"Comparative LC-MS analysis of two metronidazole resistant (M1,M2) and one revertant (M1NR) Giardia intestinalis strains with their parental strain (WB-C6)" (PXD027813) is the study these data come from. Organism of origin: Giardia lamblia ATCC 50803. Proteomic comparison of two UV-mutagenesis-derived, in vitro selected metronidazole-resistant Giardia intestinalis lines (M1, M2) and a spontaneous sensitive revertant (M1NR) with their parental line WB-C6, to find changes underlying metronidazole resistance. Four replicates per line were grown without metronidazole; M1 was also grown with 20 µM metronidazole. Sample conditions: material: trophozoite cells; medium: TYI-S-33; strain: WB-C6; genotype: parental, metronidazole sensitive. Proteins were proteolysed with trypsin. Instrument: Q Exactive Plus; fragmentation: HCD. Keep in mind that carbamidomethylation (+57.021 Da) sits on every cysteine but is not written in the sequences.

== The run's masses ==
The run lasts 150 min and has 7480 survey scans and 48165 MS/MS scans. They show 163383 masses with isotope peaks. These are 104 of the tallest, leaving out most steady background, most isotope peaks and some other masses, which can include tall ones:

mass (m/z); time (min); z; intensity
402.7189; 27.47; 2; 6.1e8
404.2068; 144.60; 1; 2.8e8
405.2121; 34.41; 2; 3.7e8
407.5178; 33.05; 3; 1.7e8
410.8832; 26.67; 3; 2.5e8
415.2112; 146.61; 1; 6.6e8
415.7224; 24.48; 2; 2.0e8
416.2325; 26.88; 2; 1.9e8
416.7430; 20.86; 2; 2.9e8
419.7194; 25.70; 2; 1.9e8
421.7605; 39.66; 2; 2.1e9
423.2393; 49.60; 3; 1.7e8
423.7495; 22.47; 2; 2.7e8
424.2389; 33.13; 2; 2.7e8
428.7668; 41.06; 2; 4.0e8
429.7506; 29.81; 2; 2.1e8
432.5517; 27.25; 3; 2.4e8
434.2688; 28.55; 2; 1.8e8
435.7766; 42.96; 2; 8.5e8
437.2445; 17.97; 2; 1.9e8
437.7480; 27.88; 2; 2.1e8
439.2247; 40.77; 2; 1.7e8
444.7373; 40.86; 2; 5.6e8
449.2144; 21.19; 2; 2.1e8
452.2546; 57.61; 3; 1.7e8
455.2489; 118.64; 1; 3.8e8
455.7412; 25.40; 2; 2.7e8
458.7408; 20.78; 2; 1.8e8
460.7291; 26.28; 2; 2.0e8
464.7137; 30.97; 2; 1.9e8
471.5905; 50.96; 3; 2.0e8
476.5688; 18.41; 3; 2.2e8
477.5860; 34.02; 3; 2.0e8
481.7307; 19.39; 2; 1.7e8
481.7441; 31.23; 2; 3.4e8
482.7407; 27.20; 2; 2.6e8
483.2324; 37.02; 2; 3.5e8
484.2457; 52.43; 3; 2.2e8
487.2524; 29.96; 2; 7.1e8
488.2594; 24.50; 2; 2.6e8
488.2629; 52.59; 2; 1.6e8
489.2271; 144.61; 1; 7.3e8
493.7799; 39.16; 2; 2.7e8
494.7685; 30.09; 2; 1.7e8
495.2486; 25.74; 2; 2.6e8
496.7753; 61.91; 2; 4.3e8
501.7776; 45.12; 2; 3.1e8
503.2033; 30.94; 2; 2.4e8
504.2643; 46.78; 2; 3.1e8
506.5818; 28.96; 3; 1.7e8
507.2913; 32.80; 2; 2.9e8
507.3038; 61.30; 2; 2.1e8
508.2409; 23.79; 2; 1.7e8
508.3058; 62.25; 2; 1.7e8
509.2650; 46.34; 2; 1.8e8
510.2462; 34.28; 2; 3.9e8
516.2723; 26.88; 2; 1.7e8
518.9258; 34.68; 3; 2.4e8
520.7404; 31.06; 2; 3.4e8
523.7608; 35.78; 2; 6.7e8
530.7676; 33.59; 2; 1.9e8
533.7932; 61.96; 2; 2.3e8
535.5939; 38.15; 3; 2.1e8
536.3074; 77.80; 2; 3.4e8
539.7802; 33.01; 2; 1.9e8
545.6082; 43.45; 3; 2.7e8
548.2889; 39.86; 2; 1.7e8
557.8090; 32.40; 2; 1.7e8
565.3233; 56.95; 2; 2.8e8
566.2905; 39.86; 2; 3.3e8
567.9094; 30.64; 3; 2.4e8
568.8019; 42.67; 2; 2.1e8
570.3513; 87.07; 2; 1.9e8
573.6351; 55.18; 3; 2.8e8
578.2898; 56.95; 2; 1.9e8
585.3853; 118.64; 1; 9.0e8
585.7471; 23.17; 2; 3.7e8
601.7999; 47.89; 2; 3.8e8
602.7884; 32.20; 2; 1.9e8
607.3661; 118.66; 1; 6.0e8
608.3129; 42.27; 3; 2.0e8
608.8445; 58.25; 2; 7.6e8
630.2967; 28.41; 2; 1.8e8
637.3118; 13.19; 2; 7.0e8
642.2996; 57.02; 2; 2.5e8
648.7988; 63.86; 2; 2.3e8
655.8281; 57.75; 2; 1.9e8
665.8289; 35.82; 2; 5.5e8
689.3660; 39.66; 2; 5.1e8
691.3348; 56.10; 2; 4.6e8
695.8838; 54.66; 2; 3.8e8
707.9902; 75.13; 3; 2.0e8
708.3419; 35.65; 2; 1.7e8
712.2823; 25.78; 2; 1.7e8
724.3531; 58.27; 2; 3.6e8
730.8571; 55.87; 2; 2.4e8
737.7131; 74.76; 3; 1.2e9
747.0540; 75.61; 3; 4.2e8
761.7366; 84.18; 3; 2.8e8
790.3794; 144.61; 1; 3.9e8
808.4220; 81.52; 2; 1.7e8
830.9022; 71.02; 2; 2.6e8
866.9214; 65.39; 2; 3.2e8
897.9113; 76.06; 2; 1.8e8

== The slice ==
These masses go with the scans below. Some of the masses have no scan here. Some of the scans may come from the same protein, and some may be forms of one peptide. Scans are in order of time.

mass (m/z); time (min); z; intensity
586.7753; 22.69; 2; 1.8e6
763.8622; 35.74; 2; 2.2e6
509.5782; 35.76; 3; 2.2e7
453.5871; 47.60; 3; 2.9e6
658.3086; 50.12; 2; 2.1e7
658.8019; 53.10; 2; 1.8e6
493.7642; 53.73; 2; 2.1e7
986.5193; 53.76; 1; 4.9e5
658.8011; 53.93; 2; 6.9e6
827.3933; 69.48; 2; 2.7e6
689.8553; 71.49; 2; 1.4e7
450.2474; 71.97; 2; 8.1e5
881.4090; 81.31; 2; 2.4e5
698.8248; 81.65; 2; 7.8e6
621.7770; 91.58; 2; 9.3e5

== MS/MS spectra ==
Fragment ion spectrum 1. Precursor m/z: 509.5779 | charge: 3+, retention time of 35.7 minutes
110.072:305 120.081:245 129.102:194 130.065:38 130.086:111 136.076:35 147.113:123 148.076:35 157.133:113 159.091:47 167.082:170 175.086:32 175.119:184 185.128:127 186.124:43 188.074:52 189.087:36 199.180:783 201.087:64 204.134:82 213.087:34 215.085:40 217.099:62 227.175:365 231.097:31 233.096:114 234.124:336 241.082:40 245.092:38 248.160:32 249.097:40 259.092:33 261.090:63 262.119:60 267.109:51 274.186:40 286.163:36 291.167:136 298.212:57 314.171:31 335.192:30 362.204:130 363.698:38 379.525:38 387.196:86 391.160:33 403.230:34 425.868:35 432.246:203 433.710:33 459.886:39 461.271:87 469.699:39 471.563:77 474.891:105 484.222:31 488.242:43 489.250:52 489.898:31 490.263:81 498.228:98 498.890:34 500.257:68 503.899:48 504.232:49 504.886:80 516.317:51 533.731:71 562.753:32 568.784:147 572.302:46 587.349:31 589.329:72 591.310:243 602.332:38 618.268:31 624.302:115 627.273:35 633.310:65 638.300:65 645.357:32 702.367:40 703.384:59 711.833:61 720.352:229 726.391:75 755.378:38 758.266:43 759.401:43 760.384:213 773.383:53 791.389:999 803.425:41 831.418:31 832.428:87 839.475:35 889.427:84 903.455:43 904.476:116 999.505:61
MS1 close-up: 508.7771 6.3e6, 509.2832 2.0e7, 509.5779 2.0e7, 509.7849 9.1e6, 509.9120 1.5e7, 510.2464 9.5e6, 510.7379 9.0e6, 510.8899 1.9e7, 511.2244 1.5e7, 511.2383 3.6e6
Sequences that fit:
1. NFEHCLHQVASGK, probability 0.99
Protein: Leucine-rich repeat protein 1 virus receptor protein (GL50803_005795, A8BGG4)
Fragment annotation: 110.072 is H immonium, 120.081 is F immonium, 129.102 is y1-H2O, 130.086 is y1-NH3, 147.113 is y1, 186.124 is y2-H2O, 204.134 is y2, 234.124 is a2, 245.092 is b2-NH3, 262.119 is b2, 286.163 is y6-H2O^2, 291.167 is y3, 362.204 is y4, 363.698 is y7^2, 379.525 is y10^3, 391.160 is b3, 461.271 is y5, 469.699 is b7^2, 471.563 is y12^3, 500.257 is y9^2, 503.899 is p-NH3^3, 504.232 is p-NH3^3 isotope, 533.731 is b8^2, 568.784 is y10^2, 572.302 is y6-NH3, 589.329 is y6, 624.302 is y11-H2O^2, 633.310 is y11^2, 726.391 is y7, 839.475 is y8, 999.505 is y9

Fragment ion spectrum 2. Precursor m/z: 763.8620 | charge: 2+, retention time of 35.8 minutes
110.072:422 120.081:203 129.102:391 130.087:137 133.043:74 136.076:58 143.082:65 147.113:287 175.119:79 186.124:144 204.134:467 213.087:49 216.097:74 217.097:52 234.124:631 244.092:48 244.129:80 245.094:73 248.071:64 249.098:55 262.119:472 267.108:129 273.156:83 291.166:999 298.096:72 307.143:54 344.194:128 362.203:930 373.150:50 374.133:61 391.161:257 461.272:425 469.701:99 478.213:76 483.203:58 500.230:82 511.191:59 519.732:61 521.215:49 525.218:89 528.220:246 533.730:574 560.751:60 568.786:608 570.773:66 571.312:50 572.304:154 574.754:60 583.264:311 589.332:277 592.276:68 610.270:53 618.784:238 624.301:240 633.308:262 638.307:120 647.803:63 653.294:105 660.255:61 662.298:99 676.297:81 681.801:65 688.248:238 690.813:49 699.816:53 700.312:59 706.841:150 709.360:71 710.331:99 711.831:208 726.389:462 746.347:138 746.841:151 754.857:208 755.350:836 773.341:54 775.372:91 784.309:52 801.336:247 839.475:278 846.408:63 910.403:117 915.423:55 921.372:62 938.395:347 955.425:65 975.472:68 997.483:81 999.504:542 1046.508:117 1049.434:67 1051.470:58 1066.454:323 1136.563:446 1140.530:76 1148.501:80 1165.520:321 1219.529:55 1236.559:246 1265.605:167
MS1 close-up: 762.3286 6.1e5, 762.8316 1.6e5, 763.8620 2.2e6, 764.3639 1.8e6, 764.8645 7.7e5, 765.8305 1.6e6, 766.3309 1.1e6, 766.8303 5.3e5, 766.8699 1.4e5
Same neutral mass as scan 1, in a different charge state and at about the same time. Shared peaks include that scan's y4, y5, y6, y7, y8, y9, y10^2 and y11^2.
Sequences that fit:
1. NFEHCLHQVASGK, probability 0.99
Protein: Leucine-rich repeat protein 1 virus receptor protein (GL50803_005795, A8BGG4)
Fragment annotation: 110.072 is H immonium, 120.081 is F immonium, 129.102 is y1-H2O, 130.087 is y1-NH3, 133.043 is C(cam) immonium, 147.113 is y1, 186.124 is y2-H2O, 204.134 is y2, 216.097 is internal ASG, 234.124 is a2, 245.094 is b2-NH3, 249.098 is internal EH-H2O, 262.119 is b2, 267.108 is internal EH, 273.156 is y3-H2O, 291.166 is y3, 298.096 is internal HC, 344.194 is y4-H2O, 362.203 is y4, 373.150 is b3-H2O, 374.133 is b3-NH3, 391.161 is b3, 461.272 is y5, 469.701 is b7^2, 511.191 is b4-NH3, 525.218 is b8-NH3^2, 528.220 is b4, 533.730 is b8^2, 568.786 is y10^2, 572.304 is y6-NH3, 574.754 is b9-NH3^2, 583.264 is b9^2, 589.332 is y6, 610.270 is b10-NH3^2, 618.784 is b10^2, 624.301 is y11-H2O^2, 633.308 is y11^2, 653.294 is b11-H2O^2, 660.255 is a5, 662.298 is b11^2, 681.801 is b12-H2O^2, 688.248 is b5, 690.813 is b12^2, 706.841 is y12^2, 709.360 is y7-NH3, 726.389 is y7, 754.857 is p-H2O^2, 755.350 is p-NH3^2, 773.341 is a6, 784.309 is b6-NH3, 801.336 is b6, 839.475 is y8, 910.403 is a7, 921.372 is b7-NH3, 938.395 is b7, 999.504 is y9, 1049.434 is b8-NH3, 1066.454 is b8, 1136.563 is y10, 1148.501 is b9-NH3, 1165.520 is b9, 1219.529 is b10-NH3, 1236.559 is b10, 1265.605 is y11

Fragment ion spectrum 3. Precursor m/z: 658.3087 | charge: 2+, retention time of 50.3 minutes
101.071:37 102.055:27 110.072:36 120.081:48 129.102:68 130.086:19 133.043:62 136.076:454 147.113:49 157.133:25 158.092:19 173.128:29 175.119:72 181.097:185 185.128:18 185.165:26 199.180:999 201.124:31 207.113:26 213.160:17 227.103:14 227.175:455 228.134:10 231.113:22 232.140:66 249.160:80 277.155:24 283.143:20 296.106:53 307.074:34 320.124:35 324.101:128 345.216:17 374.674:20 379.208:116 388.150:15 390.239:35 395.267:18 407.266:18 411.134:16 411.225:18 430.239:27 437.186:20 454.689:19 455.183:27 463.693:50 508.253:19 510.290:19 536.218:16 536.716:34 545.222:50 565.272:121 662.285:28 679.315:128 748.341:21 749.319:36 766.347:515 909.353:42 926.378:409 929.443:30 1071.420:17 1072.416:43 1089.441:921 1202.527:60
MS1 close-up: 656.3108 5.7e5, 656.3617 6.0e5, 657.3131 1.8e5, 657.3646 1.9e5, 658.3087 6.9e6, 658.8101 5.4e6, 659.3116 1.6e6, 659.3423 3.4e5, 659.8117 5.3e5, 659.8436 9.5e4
Sequences that fit:
1. IIYCSNGEFGR, probability 0.99
Protein: Leucine-rich repeat protein 1 virus receptor protein (GL50803_005795, A8BGG4)
Fragment annotation: 102.055 is E immonium, 120.081 is F immonium, 133.043 is C(cam) immonium, 136.076 is Y immonium, 158.092 is y1-NH3, 175.119 is y1, 199.180 is a2, 227.175 is b2, 232.140 is y2, 249.160 is internal IY-CO, 277.155 is internal IY, 283.143 is y5^2, 296.106 is internal YC-CO, 324.101 is internal YC, 374.674 is y7-H2O^2, 379.208 is y3, 390.239 is b3, 411.134 is internal YCS, 437.186 is internal IYC, 454.689 is y8-H2O^2, 455.183 is y8-NH3^2, 463.693 is y8^2, 508.253 is y4, 536.218 is y9-H2O^2, 536.716 is y9-NH3^2, 545.222 is y9^2, 565.272 is y5, 662.285 is y6-NH3, 679.315 is y6, 748.341 is y7-H2O, 749.319 is y7-NH3, 766.347 is y7, 909.353 is y8-NH3, 926.378 is y8, 1072.416 is y9-NH3, 1089.441 is y9, 1202.527 is y10

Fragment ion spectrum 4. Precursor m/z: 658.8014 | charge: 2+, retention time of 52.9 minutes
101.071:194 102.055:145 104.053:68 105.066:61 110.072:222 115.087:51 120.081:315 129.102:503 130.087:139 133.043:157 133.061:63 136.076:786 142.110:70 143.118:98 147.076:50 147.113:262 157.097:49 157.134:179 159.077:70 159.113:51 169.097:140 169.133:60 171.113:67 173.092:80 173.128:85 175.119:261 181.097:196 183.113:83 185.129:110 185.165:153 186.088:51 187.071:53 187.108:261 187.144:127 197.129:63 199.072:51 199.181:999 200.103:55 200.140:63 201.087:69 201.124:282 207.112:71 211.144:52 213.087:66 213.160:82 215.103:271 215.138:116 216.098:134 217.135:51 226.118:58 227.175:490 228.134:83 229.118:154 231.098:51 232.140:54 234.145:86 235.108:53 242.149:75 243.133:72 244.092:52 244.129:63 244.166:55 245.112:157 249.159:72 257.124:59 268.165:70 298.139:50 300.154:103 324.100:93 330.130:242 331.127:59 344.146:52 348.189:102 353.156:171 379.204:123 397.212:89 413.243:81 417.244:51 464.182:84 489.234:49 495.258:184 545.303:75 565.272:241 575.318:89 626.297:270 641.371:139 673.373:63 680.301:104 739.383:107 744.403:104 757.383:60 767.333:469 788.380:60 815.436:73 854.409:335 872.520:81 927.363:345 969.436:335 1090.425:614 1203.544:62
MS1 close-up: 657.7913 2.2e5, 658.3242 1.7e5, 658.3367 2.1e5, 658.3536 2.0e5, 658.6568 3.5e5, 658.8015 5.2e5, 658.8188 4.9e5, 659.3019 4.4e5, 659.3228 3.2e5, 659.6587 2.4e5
Relative to scan 3, this peptide measures about 0.99 Da heavier. The peaks in common include scan 3's b2, y1, y2 and y5. Shifted by that mass, divided by the ion's charge: that scan's y6 to 680.301, y7 to 767.333, y8 to 927.363, y8^2 to 464.182, y9 to 1090.425.
Sequences that fit:
1. IIYCSN[+0.9840]GEFGR, probability 0.99
Protein: Leucine-rich repeat protein 1 virus receptor protein (GL50803_005795, A8BGG4)
Fragment annotation: 102.055 is E immonium, 120.081 is F immonium, 133.043 is C(cam) immonium, 136.076 is Y immonium, 175.119 is y1, 199.181 is a2, 227.175 is b2, 232.140 is y2, 464.182 is y8^2, 565.272 is y5, 680.301 is y6, 767.333 is y7, 927.363 is y8, 1090.425 is y9

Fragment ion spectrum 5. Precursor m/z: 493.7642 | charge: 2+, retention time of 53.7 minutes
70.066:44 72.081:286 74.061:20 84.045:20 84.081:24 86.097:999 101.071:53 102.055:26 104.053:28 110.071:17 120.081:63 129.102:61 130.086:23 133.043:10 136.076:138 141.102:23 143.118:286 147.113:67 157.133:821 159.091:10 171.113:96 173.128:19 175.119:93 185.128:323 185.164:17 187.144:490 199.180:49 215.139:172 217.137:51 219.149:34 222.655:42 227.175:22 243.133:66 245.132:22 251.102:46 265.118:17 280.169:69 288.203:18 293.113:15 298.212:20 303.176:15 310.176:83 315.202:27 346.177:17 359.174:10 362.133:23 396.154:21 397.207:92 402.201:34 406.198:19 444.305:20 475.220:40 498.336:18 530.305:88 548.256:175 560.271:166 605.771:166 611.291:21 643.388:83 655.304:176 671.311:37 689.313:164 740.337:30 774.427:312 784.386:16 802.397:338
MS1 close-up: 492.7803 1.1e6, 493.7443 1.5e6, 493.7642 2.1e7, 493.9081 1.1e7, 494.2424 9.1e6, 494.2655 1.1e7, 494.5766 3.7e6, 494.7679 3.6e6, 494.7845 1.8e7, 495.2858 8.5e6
Sequences that fit:
1. ALLEYSYK, probability 0.95
Protein: Leucine-rich repeat protein 1 virus receptor protein (GL50803_005795, A8BGG4)
Fragment annotation: 84.045 is E-H2O immonium, 84.081 is K-NH3 immonium, 86.097 is L/I immonium, 102.055 is E immonium, 129.102 is y1-H2O, 130.086 is y1-NH3, 136.076 is Y immonium, 147.113 is y1, 157.133 is a2, 185.128 is b2, 199.180 is internal LL-CO, 215.139 is internal LE-CO, 227.175 is internal LL, 243.133 is internal LE, 251.102 is internal YS, 265.118 is internal EY-CO, 293.113 is internal EY, 298.212 is b3, 310.176 is y2, 397.207 is y3, 406.198 is internal LEY, 560.271 is y4, 689.313 is y5, 784.386 is y6-H2O, 802.397 is y6

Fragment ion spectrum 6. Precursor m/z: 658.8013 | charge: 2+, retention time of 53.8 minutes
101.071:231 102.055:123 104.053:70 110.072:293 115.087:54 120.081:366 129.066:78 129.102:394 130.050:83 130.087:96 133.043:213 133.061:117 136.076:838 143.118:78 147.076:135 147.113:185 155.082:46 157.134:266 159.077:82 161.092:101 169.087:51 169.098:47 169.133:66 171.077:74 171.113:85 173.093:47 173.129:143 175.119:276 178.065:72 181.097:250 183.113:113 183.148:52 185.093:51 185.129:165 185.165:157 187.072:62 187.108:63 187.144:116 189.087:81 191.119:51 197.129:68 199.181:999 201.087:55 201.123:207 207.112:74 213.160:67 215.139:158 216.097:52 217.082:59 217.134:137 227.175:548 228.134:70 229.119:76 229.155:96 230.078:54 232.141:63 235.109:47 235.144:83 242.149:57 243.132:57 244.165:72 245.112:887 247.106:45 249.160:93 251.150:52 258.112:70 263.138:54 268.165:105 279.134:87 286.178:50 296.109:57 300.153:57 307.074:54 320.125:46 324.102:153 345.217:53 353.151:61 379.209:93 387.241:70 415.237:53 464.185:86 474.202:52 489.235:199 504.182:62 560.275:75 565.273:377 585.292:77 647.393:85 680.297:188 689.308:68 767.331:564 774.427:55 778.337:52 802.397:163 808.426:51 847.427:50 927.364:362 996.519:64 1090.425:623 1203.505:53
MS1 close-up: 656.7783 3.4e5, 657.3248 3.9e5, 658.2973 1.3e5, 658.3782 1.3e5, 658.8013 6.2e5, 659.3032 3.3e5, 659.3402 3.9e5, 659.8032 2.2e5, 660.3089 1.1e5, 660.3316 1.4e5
Same precursor as scan 4. Shared peaks include scan 4's y1, y2, y5, y6, y7, y8, y8^2 and y9.
Sequences that fit:
1. IIYCSN[+0.9840]GEFGR, probability 0.99
Protein: Leucine-rich repeat protein 1 virus receptor protein (GL50803_005795, A8BGG4)
Fragment annotation: 102.055 is E immonium, 120.081 is F immonium, 133.043 is C(cam) immonium, 136.076 is Y immonium, 175.119 is y1, 199.181 is a2, 227.175 is b2, 232.141 is y2, 379.209 is y3, 464.185 is y8^2, 565.273 is y5, 680.297 is y6, 767.331 is y7, 927.364 is y8, 1090.425 is y9, 1203.505 is y10

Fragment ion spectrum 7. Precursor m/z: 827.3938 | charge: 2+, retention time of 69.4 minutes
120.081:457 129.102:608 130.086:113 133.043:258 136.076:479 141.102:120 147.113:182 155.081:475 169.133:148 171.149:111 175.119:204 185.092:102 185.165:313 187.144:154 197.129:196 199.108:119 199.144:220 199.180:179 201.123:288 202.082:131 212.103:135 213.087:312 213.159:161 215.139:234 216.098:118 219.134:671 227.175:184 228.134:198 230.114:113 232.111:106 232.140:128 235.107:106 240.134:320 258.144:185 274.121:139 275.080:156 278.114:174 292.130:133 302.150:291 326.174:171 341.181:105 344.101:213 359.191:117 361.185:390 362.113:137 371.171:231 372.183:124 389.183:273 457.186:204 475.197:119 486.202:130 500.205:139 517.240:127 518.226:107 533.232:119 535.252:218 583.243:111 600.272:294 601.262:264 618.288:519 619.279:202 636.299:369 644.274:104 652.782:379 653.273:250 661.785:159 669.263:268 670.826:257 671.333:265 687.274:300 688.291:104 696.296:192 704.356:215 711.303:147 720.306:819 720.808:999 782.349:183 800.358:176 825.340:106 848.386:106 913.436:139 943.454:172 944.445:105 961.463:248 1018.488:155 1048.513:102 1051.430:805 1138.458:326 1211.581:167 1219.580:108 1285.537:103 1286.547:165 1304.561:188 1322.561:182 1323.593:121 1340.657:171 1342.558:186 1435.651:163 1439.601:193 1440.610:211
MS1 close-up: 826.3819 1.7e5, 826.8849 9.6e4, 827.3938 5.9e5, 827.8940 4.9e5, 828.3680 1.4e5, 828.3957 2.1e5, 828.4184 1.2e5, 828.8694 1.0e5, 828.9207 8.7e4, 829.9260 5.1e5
Sequences that fit:
1. EKNYTPDICNSILS, probability 0.99
Protein: Leucine-rich repeat protein 1 virus receptor protein (GL50803_005795, A8BGG4)
Fragment annotation: 133.043 is C(cam) immonium, 136.076 is Y immonium, 201.123 is y2-H2O, 219.134 is y2, 240.134 is b2-H2O, 258.144 is b2, 326.174 is internal PDI, 344.101 is internal CNS-H2O, 362.113 is internal CNS, 372.183 is b3, 475.197 is internal ICNS, 486.202 is internal PDIC, 517.240 is b4-H2O, 518.226 is b4-NH3, 535.252 is b4, 618.288 is b5-H2O, 619.279 is b5-NH3, 636.299 is b5, 652.782 is b11-H2O^2, 653.273 is b11-NH3^2, 661.785 is b11^2, 687.274 is internal PDICNS, 848.386 is b7, 943.454 is b8-H2O, 944.445 is b8-NH3, 961.463 is b8, 1018.488 is y9, 1304.561 is b11-H2O, 1322.561 is b11, 1435.651 is b12

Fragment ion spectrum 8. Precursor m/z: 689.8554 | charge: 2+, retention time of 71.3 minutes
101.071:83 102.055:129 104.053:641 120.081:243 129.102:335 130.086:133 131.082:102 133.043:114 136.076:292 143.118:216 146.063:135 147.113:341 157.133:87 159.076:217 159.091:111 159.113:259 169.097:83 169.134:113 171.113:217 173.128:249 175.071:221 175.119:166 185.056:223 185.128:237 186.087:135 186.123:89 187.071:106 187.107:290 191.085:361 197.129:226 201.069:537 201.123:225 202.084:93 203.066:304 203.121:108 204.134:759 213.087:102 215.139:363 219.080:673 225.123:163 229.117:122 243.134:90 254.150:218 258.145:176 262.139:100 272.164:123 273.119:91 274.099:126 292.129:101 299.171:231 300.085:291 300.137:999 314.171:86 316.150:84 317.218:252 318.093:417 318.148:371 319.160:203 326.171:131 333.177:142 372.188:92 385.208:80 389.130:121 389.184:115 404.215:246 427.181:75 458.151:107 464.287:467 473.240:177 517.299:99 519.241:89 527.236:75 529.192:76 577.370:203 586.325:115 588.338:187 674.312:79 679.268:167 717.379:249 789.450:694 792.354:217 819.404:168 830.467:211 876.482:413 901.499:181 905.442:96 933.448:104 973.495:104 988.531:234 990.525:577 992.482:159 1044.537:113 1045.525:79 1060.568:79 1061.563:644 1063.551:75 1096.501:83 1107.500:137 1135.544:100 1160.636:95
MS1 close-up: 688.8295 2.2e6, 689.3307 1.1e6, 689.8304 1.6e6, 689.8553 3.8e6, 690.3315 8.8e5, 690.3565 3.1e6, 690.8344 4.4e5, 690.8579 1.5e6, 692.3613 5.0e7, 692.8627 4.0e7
Sequences that fit:
1. MSVANSPDIFIGK, probability 0.99
Protein: Leucine-rich repeat protein 1 virus receptor protein (GL50803_005795, A8BGG4)
Fragment annotation: 104.053 is M immonium, 120.081 is F immonium, 129.102 is y1-H2O, 130.086 is y1-NH3, 143.118 is internal VA-CO, 147.113 is y1, 171.113 is internal VA, 186.087 is internal AN, 186.123 is y2-H2O, 187.107 is y2-NH3, 191.085 is a2, 201.069 is b2-H2O, 201.123 is internal DI-CO, 204.134 is y2, 213.087 is internal PD, 219.080 is b2, 229.117 is internal DI, 258.145 is internal SVA, 273.119 is internal ANS, 300.137 is b3-H2O, 317.218 is y3, 318.148 is b3, 326.171 is internal PDI, 372.188 is internal SVAN, 389.184 is b4, 464.287 is y4, 473.240 is internal PDIF, 577.370 is y5, 586.325 is internal PDIFI, 789.450 is y7, 876.482 is y8, 973.495 is y9-NH3, 990.525 is y9, 1044.537 is y10-NH3, 1061.563 is y10, 1160.636 is y11

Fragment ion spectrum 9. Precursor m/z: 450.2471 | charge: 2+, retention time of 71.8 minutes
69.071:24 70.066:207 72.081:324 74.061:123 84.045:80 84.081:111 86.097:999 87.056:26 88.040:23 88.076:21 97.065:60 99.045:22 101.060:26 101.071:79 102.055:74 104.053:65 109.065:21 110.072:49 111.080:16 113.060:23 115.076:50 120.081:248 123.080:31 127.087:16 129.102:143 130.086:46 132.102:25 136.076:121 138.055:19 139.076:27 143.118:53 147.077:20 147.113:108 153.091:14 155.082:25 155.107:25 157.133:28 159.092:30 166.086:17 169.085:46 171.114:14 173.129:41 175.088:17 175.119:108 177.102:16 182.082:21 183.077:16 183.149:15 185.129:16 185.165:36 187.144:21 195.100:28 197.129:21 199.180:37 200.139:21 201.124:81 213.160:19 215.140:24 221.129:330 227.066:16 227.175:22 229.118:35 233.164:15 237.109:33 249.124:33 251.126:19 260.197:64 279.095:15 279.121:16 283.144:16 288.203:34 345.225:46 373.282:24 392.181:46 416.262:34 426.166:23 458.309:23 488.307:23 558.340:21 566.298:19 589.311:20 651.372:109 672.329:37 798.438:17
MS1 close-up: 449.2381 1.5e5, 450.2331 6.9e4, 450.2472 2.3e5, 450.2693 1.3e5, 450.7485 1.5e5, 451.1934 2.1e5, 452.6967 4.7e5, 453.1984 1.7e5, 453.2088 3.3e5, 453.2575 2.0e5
Sequences that fit:
1. TFYDILK, probability 0.90
Protein: Leucine-rich repeat protein 1 virus receptor protein (GL50803_005795, A8BGG4)
Fragment annotation: 74.061 is a1, 84.081 is K-NH3 immonium, 86.097 is L/I immonium, 88.040 is D immonium, 120.081 is F immonium, 129.102 is y1-H2O, 130.086 is y1-NH3, 136.076 is Y immonium, 147.113 is y1, 199.180 is internal IL-CO, 201.124 is internal DI-CO, 221.129 is a2, 227.175 is internal IL, 229.118 is internal DI, 249.124 is b2, 260.197 is y2, 279.095 is internal YD, 373.282 is y3, 392.181 is internal YDI, 426.166 is internal FYD, 488.307 is y4, 651.372 is y5, 798.438 is y6

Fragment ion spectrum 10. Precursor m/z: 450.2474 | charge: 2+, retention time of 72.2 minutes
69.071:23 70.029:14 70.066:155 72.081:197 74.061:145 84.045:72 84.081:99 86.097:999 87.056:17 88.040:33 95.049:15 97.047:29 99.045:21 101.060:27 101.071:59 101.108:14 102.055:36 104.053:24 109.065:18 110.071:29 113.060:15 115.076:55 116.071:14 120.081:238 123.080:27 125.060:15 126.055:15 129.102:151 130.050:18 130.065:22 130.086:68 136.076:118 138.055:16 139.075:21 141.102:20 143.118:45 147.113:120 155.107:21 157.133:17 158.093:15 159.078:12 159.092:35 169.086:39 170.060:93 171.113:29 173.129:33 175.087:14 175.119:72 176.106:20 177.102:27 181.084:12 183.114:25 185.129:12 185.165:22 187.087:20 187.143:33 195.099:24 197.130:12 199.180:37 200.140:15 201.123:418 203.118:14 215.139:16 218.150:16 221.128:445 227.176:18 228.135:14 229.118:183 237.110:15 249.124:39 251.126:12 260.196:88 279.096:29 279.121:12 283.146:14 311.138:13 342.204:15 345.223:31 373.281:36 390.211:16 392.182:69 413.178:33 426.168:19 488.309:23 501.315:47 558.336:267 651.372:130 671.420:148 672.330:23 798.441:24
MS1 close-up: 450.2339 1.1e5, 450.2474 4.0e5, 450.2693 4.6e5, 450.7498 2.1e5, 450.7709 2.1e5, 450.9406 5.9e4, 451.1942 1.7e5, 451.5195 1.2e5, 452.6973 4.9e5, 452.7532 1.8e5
Same precursor as scan 9 and at about the same time. Recurring here: that scan's b2, y1, y2, y3, y4, y5 and y6.
Sequences that fit:
1. TFYDILK, probability 0.90
Protein: Leucine-rich repeat protein 1 virus receptor protein (GL50803_005795, A8BGG4)
Fragment annotation: 74.061 is a1, 84.081 is K-NH3 immonium, 86.097 is L/I immonium, 88.040 is D immonium, 101.108 is K immonium, 120.081 is F immonium, 129.102 is y1-H2O, 130.086 is y1-NH3, 136.076 is Y immonium, 147.113 is y1, 199.180 is internal IL-CO, 201.123 is internal DI-CO, 221.128 is a2, 227.176 is internal IL, 229.118 is internal DI, 249.124 is b2, 260.196 is y2, 279.096 is internal YD, 283.146 is internal FY-CO, 311.138 is internal FY, 342.204 is internal DIL, 373.281 is y3, 392.182 is internal YDI, 426.168 is internal FYD, 488.309 is y4, 651.372 is y5, 798.441 is y6

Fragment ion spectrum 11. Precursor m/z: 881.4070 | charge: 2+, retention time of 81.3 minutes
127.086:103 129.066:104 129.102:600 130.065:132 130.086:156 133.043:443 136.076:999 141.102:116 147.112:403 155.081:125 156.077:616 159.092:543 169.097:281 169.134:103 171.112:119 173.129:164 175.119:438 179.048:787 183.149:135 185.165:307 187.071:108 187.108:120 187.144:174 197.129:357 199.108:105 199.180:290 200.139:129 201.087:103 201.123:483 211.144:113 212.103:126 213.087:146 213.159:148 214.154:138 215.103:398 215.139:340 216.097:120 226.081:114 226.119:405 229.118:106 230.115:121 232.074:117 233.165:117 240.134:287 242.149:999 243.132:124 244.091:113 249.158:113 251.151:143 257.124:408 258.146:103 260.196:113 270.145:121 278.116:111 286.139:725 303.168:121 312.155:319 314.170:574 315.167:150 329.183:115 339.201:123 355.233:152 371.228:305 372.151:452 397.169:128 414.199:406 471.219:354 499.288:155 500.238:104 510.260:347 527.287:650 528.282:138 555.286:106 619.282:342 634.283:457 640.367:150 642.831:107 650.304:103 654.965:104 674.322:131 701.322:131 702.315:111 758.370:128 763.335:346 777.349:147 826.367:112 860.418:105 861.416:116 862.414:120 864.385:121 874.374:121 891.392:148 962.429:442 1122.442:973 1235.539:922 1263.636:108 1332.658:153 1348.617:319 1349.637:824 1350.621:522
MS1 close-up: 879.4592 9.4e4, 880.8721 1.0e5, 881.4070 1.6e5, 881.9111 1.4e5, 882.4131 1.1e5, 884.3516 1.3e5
Sequences that fit:
1. GDIQLLCAQEYVDTH, probability 0.99
Protein: Leucine-rich repeat protein 1 virus receptor protein (GL50803_005795, A8BGG4)
Fragment annotation: 133.043 is C(cam) immonium, 136.076 is Y immonium, 156.077 is y1, 257.124 is y2, 258.146 is a3, 286.139 is b3, 355.233 is internal IQL, 372.151 is y3, 397.169 is b4-NH3, 414.199 is b4, 471.219 is y4, 499.288 is a5, 510.260 is b5-NH3, 527.287 is b5, 634.283 is y5, 640.367 is b6, 763.335 is y6, 891.392 is y7, 962.429 is y8, 1122.442 is y9, 1235.539 is y10, 1348.617 is y11

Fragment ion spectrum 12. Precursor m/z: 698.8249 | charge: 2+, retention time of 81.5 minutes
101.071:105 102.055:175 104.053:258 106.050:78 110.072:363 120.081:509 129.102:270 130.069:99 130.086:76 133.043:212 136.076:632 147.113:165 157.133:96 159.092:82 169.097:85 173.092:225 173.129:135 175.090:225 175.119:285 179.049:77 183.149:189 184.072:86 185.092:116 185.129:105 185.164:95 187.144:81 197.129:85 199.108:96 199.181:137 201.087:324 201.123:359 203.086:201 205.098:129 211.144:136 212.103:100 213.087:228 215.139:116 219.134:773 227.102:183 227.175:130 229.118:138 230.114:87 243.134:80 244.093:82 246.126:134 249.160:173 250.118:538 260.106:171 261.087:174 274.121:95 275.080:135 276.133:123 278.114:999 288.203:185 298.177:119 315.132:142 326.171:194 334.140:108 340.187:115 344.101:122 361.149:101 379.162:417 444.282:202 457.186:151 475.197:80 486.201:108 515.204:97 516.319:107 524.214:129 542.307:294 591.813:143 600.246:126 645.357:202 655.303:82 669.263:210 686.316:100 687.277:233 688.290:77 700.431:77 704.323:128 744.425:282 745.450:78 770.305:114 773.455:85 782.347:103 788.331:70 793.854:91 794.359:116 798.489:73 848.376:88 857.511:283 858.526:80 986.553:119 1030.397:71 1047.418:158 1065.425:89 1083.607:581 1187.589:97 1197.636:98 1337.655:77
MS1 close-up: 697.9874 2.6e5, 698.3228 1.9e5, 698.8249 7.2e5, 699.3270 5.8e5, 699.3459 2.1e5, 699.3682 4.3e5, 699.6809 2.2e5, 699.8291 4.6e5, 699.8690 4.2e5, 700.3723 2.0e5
Relative to scan 7, this peptide measures about 257.14 Da lighter. The peaks in common include scan 7's y2. Shifted by that mass: scan 7's b4 to 278.114 (b2 here), b5 to 379.162 (b3 here), b8 to 704.323 (b6 here), b11 to 1065.425 (b9 here).
Sequences that fit:
1. NYTPDICNSILS, probability 0.90
Protein: Leucine-rich repeat protein 1 virus receptor protein (GL50803_005795, A8BGG4)
Fragment annotation: 106.050 is y1, 133.043 is C(cam) immonium, 136.076 is Y immonium, 201.123 is y2-H2O, 219.134 is y2, 250.118 is a2, 260.106 is b2-H2O, 261.087 is b2-NH3, 278.114 is b2, 326.171 is internal PDI, 361.149 is b3-H2O, 379.162 is b3, 475.197 is internal ICNS, 486.201 is internal PDIC, 600.246 is internal PDICN, 686.316 is b6-H2O, 687.277 is internal PDICNS, 704.323 is b6, 1047.418 is b9-H2O, 1065.425 is b9

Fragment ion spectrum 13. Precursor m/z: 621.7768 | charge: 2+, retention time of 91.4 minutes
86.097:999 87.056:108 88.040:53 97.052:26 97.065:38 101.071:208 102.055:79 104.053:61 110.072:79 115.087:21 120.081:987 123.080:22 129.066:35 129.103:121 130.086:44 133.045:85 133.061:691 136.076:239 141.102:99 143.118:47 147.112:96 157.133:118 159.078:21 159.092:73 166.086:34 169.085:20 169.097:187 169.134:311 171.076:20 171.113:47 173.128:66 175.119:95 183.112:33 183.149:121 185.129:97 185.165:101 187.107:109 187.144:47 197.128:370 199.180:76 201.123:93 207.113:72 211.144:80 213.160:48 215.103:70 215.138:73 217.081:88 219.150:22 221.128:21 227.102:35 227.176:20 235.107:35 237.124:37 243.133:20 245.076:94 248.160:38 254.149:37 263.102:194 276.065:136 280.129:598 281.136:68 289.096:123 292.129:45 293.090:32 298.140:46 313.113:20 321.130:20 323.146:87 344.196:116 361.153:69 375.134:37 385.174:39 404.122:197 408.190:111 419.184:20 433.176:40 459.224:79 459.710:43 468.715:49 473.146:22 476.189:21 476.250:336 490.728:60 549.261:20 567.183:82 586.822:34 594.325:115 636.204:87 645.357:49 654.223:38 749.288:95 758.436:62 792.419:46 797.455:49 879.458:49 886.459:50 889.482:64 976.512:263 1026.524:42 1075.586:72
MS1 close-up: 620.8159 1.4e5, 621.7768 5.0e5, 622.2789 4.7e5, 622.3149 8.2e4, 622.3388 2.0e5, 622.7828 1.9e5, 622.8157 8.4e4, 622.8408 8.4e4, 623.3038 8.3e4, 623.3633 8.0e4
Sequences that fit: no reliable match

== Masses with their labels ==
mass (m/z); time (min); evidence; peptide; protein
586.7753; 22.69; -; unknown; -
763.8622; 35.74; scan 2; NFEHCLHQVASGK; Leucine-rich repeat protein 1 virus receptor protein (A8BGG4)
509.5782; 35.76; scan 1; NFEHCLHQVASGK; Leucine-rich repeat protein 1 virus receptor protein (A8BGG4)
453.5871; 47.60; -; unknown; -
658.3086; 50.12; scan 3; IIYCSNGEFGR; Leucine-rich repeat protein 1 virus receptor protein (A8BGG4)
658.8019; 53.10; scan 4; IIYCSN[+0.9840]GEFGR; Leucine-rich repeat protein 1 virus receptor protein (A8BGG4)
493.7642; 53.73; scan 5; ALLEYSYK; Leucine-rich repeat protein 1 virus receptor protein (A8BGG4)
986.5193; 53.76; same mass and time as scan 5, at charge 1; ALLEYSYK; Leucine-rich repeat protein 1 virus receptor protein (A8BGG4)
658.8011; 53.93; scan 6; IIYCSN[+0.9840]GEFGR; Leucine-rich repeat protein 1 virus receptor protein (A8BGG4)
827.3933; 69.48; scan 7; EKNYTPDICNSILS; Leucine-rich repeat protein 1 virus receptor protein (A8BGG4)
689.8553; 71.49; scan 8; MSVANSPDIFIGK; Leucine-rich repeat protein 1 virus receptor protein (A8BGG4)
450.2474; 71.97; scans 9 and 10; TFYDILK; Leucine-rich repeat protein 1 virus receptor protein (A8BGG4)
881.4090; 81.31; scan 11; GDIQLLCAQEYVDTH; Leucine-rich repeat protein 1 virus receptor protein (A8BGG4)
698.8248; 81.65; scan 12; NYTPDICNSILS; Leucine-rich repeat protein 1 virus receptor protein (A8BGG4)
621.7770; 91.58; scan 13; unknown; -

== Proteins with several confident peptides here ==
- Scans 1, 2, 3, 4, 5, 6, 7, 8, 9, 10, 11 and 12: 8 peptides of Leucine-rich repeat protein 1 virus receptor protein (GL50803_005795, A8BGG4). These scans cover residues 618-639, 653-665, 671-689, 694-706 and 736-749 of its 749 residues.